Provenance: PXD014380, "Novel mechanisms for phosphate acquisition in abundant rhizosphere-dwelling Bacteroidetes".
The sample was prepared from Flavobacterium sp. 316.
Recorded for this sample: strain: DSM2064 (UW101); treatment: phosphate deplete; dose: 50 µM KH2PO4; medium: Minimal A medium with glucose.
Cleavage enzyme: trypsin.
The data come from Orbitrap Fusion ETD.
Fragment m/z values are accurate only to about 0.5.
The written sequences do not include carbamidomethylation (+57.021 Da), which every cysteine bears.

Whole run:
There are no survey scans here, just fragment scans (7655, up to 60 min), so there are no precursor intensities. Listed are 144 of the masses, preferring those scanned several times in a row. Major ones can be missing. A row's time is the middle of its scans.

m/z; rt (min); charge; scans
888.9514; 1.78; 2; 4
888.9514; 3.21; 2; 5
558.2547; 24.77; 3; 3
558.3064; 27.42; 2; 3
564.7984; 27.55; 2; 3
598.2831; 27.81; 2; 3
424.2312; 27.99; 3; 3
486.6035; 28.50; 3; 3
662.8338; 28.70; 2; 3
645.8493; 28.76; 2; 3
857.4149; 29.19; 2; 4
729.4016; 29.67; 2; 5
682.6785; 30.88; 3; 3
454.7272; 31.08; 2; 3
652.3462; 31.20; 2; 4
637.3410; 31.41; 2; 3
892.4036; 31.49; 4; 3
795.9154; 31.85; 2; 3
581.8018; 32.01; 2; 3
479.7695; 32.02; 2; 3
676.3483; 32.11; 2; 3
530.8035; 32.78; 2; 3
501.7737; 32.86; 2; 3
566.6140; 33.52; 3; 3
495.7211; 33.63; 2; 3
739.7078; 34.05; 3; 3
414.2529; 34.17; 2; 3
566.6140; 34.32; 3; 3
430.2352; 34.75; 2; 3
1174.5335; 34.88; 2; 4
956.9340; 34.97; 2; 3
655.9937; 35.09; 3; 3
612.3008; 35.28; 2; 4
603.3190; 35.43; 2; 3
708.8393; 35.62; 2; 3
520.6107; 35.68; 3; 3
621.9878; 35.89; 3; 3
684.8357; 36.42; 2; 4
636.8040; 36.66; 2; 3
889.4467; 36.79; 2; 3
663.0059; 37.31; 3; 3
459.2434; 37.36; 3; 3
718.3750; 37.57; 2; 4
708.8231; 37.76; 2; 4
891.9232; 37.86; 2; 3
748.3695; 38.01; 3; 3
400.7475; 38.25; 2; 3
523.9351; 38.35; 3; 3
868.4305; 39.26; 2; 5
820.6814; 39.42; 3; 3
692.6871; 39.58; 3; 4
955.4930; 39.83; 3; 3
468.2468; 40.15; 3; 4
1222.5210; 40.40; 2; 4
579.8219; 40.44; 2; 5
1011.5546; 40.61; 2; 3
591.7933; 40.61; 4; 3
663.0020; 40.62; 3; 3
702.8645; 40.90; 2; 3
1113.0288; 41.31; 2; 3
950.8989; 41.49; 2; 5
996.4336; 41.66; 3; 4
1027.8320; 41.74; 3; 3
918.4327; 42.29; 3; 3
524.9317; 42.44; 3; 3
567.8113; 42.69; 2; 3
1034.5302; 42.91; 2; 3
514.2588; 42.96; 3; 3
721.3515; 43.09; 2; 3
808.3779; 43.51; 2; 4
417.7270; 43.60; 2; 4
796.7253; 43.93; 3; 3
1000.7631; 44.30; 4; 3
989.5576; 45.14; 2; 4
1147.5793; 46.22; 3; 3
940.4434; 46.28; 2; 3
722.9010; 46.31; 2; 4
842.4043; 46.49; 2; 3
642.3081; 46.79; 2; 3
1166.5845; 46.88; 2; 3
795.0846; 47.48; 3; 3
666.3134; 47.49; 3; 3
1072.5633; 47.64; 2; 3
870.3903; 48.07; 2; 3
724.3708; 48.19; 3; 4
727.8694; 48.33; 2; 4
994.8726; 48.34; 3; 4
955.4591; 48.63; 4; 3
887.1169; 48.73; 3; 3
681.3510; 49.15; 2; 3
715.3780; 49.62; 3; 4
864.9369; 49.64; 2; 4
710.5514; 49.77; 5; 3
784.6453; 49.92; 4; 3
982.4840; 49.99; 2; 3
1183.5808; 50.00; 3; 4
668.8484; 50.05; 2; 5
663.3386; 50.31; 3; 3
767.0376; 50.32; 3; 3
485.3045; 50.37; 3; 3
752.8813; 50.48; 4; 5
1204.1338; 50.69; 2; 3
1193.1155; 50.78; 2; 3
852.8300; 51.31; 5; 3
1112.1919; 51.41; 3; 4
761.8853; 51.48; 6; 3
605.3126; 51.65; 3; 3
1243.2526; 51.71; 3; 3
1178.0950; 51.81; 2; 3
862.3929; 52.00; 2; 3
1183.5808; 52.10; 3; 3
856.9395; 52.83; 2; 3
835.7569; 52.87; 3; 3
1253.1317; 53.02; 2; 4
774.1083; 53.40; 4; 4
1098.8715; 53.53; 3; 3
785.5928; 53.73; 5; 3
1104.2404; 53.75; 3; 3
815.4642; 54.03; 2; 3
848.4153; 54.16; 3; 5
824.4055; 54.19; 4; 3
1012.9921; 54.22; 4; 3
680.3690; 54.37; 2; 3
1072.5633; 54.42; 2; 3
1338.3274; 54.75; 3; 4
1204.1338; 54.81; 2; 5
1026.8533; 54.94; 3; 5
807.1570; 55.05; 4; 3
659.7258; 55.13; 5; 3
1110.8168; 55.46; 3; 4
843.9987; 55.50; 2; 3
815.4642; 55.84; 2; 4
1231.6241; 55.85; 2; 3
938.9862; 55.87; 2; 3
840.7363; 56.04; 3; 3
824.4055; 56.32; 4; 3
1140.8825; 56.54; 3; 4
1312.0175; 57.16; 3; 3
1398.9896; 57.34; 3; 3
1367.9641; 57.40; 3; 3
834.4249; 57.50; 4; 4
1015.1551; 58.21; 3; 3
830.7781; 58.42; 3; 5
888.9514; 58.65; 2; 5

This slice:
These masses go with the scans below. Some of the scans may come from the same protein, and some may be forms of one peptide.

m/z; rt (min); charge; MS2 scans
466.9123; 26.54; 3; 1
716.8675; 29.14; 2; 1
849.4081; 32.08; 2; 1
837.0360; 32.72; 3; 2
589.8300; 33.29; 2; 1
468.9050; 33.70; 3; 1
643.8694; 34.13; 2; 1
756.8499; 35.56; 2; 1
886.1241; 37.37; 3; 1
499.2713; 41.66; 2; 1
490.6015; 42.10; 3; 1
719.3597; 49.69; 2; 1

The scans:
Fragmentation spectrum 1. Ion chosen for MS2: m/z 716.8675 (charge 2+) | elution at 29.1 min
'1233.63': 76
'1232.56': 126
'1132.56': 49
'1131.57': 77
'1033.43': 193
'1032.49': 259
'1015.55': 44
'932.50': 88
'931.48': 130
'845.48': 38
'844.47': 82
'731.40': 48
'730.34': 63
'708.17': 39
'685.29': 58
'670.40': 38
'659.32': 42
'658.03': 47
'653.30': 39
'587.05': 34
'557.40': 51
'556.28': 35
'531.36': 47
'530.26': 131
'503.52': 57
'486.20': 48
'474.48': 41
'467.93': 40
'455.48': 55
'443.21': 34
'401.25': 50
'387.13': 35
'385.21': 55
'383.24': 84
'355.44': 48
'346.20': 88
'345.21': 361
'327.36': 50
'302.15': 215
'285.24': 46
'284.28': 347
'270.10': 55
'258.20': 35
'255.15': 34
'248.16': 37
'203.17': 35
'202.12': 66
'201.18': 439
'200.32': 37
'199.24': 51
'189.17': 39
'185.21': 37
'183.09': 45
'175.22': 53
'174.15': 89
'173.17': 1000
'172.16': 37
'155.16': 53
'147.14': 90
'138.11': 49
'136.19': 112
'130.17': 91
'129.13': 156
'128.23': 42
Labelled peaks: y1-H2O (129.13), y1 (147.14), a2 (173.17), b2-H2O (183.09), b2 (201.18), y2 (248.16), b3-H2O (284.28), b3 (302.15), y3 (345.21), b4-H2O (383.24), b4 (401.25), y5 (530.26), y5 13C (531.36), y6 (659.32), b7-H2O (685.29), y7 (730.34), y8 (844.47), y8 13C (845.48), y9 (931.48), y9 13C (932.50), y10-NH3 (1015.55), y10 (1032.49), y10 13C (1033.43), y11 (1131.57), y11 13C (1132.56), y12 (1232.56), y12 13C (1233.63)
Candidates, best first:
1. TVTVTSNAEGQPTK (prob. 0.99)

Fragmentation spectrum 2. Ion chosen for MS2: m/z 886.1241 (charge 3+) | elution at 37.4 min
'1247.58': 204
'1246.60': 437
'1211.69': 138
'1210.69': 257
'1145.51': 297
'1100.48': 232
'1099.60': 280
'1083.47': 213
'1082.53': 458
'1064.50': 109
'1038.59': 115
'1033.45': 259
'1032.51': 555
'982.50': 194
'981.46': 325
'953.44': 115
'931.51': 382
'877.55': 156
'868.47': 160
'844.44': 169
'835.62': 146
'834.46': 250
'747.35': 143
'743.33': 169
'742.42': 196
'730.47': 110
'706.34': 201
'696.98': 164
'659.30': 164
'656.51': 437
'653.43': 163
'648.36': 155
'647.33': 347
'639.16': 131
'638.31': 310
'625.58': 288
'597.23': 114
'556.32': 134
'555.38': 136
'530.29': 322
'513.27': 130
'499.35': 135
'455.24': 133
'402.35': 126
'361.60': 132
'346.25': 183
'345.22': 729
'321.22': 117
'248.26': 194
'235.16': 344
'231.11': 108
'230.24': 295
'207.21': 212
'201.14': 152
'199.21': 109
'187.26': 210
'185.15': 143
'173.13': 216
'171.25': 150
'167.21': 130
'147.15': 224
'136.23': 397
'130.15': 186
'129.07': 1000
Labelled peaks: nothing assigned
Candidates, best first: not identified

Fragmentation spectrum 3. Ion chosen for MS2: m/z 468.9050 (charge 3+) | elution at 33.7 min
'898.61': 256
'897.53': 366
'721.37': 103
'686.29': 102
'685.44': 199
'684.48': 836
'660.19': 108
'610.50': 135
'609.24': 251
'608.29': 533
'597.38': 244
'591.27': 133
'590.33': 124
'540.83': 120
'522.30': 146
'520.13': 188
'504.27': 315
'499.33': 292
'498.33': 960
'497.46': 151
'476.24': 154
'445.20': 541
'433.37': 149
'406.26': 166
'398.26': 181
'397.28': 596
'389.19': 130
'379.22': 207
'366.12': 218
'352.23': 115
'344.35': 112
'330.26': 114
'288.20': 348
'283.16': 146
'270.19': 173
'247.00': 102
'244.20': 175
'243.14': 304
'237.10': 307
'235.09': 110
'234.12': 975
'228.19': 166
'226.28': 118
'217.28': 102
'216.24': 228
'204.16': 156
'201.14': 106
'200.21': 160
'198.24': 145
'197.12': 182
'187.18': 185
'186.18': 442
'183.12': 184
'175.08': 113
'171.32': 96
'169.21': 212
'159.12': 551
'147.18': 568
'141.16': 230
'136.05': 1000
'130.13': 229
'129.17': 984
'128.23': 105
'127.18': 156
Labelled peaks: y1-H2O (129.17), immonium Y (136.05), y1 (147.18), y2 (234.12), b2 (243.14), b3 (330.26), b6-H2O^2+ (352.23), y3-H2O (379.22), y3 (397.28), y3 13C (398.26), b4 (445.20), y4 (498.33), y4 13C (499.33), b5-H2O (590.33), b5-NH3 (591.27), y5 (597.38), b5 (608.29), b5 13C (609.24), y6 (684.48), y6 13C (685.44), b6 (721.37)
Candidates, best first:
1. NKSDYISVTYSK (prob. 0.99)

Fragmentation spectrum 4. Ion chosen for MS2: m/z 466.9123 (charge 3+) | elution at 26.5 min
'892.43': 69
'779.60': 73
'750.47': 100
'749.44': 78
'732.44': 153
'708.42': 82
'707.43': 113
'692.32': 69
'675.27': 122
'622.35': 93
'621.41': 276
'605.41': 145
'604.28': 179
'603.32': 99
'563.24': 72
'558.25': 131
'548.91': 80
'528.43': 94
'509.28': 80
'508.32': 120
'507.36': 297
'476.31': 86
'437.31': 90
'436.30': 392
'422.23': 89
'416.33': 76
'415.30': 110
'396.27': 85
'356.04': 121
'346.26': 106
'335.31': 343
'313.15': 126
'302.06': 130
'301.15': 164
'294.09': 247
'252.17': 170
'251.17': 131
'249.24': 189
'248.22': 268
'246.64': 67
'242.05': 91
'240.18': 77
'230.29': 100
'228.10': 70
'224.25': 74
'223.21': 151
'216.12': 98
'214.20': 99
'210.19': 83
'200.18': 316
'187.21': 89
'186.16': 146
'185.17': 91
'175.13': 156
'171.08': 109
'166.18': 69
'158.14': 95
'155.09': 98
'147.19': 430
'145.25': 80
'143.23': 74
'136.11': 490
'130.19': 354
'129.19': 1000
Labelled peaks: y1-H2O (129.19), immonium Y (136.11), y1 (147.19), b2 (200.18), y2 (248.22), y3 (335.31), y4 (436.30), y4 13C (437.31), b4 (476.31), y5 (507.36), y5 13C (508.32), b5 (563.24), y6 (621.41), y6 13C (622.35), y7 (692.32), b7 (707.43), y8-NH3 (732.44), y8 (749.44), b9 (892.43)
Candidates, best first:
1. AKIYSSGANATSTK (prob. 0.99)

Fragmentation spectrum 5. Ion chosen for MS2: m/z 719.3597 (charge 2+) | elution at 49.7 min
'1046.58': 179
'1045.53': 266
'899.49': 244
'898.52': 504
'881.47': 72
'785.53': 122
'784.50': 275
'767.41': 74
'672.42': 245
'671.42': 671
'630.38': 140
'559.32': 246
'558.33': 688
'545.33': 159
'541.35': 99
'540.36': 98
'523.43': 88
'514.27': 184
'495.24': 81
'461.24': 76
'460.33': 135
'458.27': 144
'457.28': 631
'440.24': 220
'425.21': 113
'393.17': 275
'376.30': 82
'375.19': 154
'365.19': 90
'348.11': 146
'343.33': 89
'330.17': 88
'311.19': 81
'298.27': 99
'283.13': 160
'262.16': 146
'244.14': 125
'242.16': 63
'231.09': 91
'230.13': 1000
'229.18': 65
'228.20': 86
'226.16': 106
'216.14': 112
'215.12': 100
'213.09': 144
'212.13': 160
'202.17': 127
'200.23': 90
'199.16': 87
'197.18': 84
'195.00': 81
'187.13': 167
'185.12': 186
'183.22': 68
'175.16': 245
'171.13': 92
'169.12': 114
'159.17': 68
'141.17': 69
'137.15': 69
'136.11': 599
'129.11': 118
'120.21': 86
Labelled peaks: immonium F (120.21), immonium Y (136.11), y1 (175.16), a2 (202.17), b2-H2O (212.13), b2 (230.13), a3 (365.19), b3-H2O (375.19), b3 (393.17), y4-NH3 (440.24), y4 (457.28), y4 13C (458.27), y9^2+ (523.43), y5-H2O or b4 (540.36), y5-NH3 (541.35), y5 (558.33), y5 13C (559.32), y6 (671.42), y6 13C (672.42), b6 (767.41), y7 (784.50), y7 13C (785.53), y8-NH3 (881.47), y8 (898.52), y8 13C (899.49), y9 (1045.53), y9 13C (1046.58)
Candidates, best first:
1. DNYFNLITPANR (prob. 0.99)

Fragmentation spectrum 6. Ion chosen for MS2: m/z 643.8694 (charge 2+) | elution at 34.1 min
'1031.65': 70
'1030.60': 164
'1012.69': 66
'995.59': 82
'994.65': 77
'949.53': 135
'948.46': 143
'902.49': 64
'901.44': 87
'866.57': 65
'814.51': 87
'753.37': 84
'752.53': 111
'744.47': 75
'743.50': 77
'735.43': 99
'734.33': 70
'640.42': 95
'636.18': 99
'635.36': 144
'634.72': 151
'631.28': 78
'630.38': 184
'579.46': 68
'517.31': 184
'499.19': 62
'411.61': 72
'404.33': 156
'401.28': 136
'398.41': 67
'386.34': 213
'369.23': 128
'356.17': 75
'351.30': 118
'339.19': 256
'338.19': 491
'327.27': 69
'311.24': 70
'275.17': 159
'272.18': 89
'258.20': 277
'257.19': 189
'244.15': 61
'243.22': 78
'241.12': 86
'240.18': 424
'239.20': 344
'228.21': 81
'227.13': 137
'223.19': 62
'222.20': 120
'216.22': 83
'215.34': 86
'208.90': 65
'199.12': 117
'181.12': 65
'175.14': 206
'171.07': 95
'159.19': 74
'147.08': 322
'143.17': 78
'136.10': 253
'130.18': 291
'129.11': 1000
Labelled peaks: y1-H2O (129.11), y1 (147.08), b2-H2O (239.20), b2-NH3 (240.18), b2 (257.19), y2-NH3 (258.20), y2 (275.17), b3-NH3 (369.23), y3 (404.33), y4 (517.31), y5 (630.38), y5 13C (631.28), b6-NH3 (640.42), y6 (743.50), b7-H2O (752.53), y7 (814.51), b8-NH3 (866.57), y8 (901.44), y8 13C (902.49), b9-H2O (994.65), b9-NH3 (995.59), y9 (1030.60), y9 13C (1031.65)
Candidates, best first:
1. QKESALLLEQK (prob. 0.99)

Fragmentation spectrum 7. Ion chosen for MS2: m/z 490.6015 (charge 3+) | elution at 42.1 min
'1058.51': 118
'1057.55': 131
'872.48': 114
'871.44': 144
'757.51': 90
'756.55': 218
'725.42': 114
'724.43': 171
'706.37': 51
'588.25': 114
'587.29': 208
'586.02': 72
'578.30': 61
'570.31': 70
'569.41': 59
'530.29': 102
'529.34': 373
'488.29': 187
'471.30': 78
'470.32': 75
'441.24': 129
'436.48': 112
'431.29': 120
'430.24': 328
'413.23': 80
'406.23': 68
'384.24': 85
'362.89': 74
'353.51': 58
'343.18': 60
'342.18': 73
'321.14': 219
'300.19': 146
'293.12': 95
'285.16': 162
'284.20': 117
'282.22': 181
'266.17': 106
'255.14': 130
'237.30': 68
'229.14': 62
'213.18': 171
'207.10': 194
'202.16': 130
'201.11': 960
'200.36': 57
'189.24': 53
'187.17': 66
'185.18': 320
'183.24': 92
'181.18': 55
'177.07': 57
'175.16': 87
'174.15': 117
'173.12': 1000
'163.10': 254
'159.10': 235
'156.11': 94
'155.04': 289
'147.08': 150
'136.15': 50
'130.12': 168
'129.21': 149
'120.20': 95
Labelled peaks: immonium F (120.20), y1-H2O (129.21), y1-NH3 (130.12), y1 (147.08), a2 (173.12), b2 (201.11), y2-H2O (266.17), b3-H2O (282.22), y2 (284.20), b3 (300.19), y6^2+ (362.89), y3 (431.29), y7^2+ (436.48), y4-H2O (470.32), y4-NH3 (471.30), y4 (488.29), y9^2+ (529.34), y5-H2O (569.41), y5-NH3 (570.31), y10^2+ (586.02), y5 (587.29), y6 (724.43), y7 (871.44), y9 (1057.55)
Candidates, best first:
1. AEVLSVFHVGFHK (prob. 0.99)

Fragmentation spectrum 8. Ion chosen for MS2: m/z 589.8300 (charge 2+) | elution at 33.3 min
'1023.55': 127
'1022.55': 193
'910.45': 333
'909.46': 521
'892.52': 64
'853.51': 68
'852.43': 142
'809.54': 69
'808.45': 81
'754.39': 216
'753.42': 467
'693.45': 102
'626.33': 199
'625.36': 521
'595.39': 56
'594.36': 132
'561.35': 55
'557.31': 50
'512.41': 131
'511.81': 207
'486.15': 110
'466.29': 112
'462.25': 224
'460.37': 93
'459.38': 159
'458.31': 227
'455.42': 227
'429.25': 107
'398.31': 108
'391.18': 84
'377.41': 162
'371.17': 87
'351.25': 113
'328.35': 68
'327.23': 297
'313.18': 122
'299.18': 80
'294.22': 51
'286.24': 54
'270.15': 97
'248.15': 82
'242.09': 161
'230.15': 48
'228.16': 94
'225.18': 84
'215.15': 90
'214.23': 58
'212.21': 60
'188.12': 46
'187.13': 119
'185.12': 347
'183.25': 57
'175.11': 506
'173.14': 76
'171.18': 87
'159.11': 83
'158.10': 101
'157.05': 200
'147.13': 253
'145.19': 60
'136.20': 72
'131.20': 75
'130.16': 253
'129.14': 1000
Labelled peaks: a2 (129.14), immonium Y (136.20), b2 (157.05), y1 (175.11), a3 (242.09), b3 (270.15), a4 (299.18), y5^2+ (313.18), b4 (327.23), y6^2+ (377.41), y3 (391.18), a5 (398.31), y8^2+ (455.42), y4 (462.25), y9^2+ (511.81), y10^2+ (561.35), y5 (625.36), y5 13C (626.33), y6 (753.42), y6 13C (754.39), y7 (852.43), y7 13C (853.51), y8-NH3 (892.52), y8 (909.46), y8 13C (910.45), y9 (1022.55), y9 13C (1023.55)
Candidates, best first:
1. GVIGVKYATDR (prob. 0.99)

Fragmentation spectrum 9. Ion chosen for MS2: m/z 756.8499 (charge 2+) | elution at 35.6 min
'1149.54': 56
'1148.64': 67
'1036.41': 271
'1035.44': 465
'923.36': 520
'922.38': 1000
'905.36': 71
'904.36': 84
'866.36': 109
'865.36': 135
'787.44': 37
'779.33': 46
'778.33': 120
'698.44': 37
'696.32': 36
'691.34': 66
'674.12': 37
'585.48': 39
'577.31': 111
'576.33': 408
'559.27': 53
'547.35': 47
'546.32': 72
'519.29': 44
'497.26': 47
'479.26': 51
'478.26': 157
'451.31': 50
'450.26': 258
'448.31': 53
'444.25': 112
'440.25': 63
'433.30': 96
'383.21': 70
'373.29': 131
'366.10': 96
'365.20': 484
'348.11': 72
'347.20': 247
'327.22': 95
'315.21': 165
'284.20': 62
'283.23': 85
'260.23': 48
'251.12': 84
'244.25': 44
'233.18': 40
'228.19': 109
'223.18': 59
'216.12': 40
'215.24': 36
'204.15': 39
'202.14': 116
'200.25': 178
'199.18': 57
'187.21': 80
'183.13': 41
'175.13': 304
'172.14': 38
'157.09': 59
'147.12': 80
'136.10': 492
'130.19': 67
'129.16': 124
Labelled peaks: y1-H2O (157.09), y1 (175.13), a2 (223.18), b2-H2O (233.18), b2 (251.12), y3 (347.20), b3 (365.20), b3 13C (366.10), y9^2+ (433.30), y4 (448.31), a4 (450.26), b4 (478.26), b4 13C (479.26), y5 (519.29), y6-NH3 (559.27), y6 (576.33), y6 13C (577.31), y7 (691.34), y8 (778.33), y8 13C (779.33), y9 (865.36), y10-H2O (904.36), y10 (922.38), y10 13C (923.36), y11 (1035.44), y11 13C (1036.41)
Candidates, best first:
1. YSNLIGSSDGATGDR (prob. 0.99)

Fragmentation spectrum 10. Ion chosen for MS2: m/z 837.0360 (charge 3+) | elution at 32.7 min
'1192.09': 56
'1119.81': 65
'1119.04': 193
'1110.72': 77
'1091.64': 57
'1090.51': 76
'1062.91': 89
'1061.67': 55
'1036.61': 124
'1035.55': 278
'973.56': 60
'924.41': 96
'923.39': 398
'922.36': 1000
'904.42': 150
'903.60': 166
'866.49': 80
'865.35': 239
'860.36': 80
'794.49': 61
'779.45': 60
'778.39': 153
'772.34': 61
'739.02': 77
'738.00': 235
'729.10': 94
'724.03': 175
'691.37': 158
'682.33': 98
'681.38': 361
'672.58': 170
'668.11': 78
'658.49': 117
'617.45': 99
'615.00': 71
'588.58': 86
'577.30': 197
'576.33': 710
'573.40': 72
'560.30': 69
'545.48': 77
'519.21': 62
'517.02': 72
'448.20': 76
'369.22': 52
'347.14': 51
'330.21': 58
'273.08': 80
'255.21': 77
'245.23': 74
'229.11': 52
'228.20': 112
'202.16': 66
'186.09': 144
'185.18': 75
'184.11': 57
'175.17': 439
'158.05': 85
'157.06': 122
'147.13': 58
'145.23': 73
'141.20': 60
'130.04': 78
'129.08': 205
Compared with scan 9, this peptide measures about 996.40 Da heavier. The peaks in common include scan 9's y4, y5, y6, y7, y8, y9, y10 and y11.
Labelled peaks: b2 (129.08), y1-H2O (157.06), y1 (175.17), b3 (186.09), b4-H2O (255.21), b4 (273.08), y3 (347.14), b6-H2O (369.22), y4 (448.20), y5 (519.21), y6 (576.33), y6 13C (577.30), b14-H2O^2+ (672.58), b14^2+ (681.38), y7 (691.37), b15-H2O^2+ (729.10), b15^2+ (738.00), y8 (778.39), y8 13C (779.45), y9 (865.35), y17^2+ (903.60), y10 (922.36), y10 13C (923.39), y11 (1035.55), y11 13C (1036.61), y21^2+ (1090.51), y22^2+ (1119.04)
Candidates, best first:
1. AGGSGGSDDHRYSNLIGSSDGATGDR (prob. 0.99)

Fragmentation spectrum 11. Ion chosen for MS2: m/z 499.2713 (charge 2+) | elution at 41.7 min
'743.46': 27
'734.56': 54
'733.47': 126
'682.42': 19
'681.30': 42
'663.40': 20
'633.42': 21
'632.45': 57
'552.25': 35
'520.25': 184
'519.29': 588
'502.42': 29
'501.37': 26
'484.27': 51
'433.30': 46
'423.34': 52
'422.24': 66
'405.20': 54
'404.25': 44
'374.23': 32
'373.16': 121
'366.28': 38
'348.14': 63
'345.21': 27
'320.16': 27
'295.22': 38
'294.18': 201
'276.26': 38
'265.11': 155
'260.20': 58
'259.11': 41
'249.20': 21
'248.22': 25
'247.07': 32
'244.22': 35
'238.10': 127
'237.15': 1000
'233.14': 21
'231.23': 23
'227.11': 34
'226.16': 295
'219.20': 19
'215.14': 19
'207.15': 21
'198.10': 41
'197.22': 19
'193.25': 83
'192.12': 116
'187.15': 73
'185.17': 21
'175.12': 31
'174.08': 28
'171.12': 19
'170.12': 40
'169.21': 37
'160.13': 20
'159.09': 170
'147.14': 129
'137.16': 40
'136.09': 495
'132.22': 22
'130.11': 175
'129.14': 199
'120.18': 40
Labelled peaks: immonium F (120.18), y1-H2O (129.14), immonium Y (136.09), y1 (147.14), a2 (237.15), b2-H2O (247.07), b2 (265.11), y2-H2O (276.26), y2 (294.18), b3-H2O (348.14), b3 (366.28), y3-H2O (404.25), y3-NH3 (405.20), y3 (422.24), y4 (519.29), y4 13C (520.25), y5 (632.45), y5 13C (633.42), y6 (733.47), y6 13C (734.56)
Candidates, best first:
1. TYTLPQFK (prob. 0.99)

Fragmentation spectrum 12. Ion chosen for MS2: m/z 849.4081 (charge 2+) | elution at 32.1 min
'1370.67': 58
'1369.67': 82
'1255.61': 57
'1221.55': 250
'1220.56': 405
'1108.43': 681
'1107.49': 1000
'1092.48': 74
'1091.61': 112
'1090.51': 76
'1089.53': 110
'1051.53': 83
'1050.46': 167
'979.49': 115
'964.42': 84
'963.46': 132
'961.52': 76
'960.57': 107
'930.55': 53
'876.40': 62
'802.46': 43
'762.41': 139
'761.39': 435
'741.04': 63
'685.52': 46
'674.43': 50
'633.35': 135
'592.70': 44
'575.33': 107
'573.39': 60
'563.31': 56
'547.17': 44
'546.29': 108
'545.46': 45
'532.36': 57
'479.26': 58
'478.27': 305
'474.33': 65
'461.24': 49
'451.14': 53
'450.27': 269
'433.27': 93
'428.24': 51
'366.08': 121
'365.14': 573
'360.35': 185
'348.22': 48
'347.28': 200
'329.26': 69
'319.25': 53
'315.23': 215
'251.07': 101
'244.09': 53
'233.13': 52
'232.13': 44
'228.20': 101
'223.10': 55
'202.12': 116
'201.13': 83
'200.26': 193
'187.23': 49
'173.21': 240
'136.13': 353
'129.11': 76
Compared with scan 9, this peptide measures about 185.12 Da heavier. The peaks in common include that scan's b2, b3 and b4. Shifted by that mass: that scan's y1 to 360.35 (y3 here), y3 to 532.36 (y5 here), y4 to 633.35 (y6 here), y6 to 761.39 (y8 here), y7 to 876.40 (y9 here).
Labelled peaks: y1-H2O (129.11), y2-NH3 (187.23), a2 (223.10), b2-H2O (233.13), b2 (251.07), b3-H2O (347.28), y3 (360.35), b3 (365.14), b3 13C (366.08), a4 (450.27), b4-NH3 (461.24), b4 (478.27), b4 13C (479.26), y5 (532.36), a5 (563.31), b5-H2O (573.39), y6 (633.35), y8 (761.39), y8 13C (762.41), y9 (876.40), y10 (963.46), y10 13C (964.42), y11 (1050.46), y11 13C (1051.53), y12-H2O (1089.53), y12 (1107.49), y12 13C (1108.43), y13 (1220.56), y13 13C (1221.55)
Candidates, best first:
1. YSNLIGSSDGATGDRGK (prob. 0.99)

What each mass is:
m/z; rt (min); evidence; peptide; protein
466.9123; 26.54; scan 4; AKIYSSGANATSTK; DUF5723 domain-containing protein (A0ABY0LKR1)
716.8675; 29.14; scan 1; TVTVTSNAEGQPTK; DUF1573 domain containing protein (A0A444VTK1)
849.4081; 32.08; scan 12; YSNLIGSSDGATGDRGK; Pectate lyase (A0ABY0LHB7)
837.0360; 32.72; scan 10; AGGSGGSDDHRYSNLIGSSDGATGDR; Pectate lyase (A0ABY0LHB7)
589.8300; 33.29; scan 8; GVIGVKYATDR; DUF1573 domain containing protein (A0A444VTK1)
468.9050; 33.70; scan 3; NKSDYISVTYSK; Pectate lyase (A0ABY0LHB7)
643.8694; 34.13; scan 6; QKESALLLEQK; Outer membrane receptor proteins, mostly Fe transport (A0ABY0M312)
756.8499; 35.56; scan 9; YSNLIGSSDGATGDR; Pectate lyase (A0ABY0LHB7)
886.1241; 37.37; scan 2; unassigned; -
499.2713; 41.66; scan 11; TYTLPQFK; Outer membrane receptor proteins, mostly Fe transport (A0ABY0M312)
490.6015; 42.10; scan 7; AEVLSVFHVGFHK; DUF5723 domain-containing protein (A0ABY0LKR1)
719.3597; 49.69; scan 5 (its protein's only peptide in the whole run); DNYFNLITPANR; chitinase (A0A444VW43) (rests on one peptide)

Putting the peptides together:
- Scans 1 and 8: 2 peptides of DUF1573 domain containing protein (NU08_4078, A0A444VTK1, Flavobacterium anhuiense). These scans cover residues 98-108 and 115-128 of its 143 residues.
- Scans 3, 9, 10 and 12: 4 peptides of Pectate lyase (SAMN02927916_1365, A0ABY0LHB7, Flavobacterium anhuiense). These scans cover residues 197-208 and 217-244 of its 372 residues.
- Scans 4 and 7: 2 peptides of DUF5723 domain-containing protein (SAMN02927916_1698, A0ABY0LKR1, Flavobacterium anhuiense). These scans cover residues 161-173 and 185-198 of its 465 residues.
- Scans 6 and 11: 2 peptides of Outer membrane receptor proteins, mostly Fe transport (SAMN02927916_4304, A0ABY0M312, Flavobacterium anhuiense). These scans cover residues 121-131 and 662-669 of its 918 residues.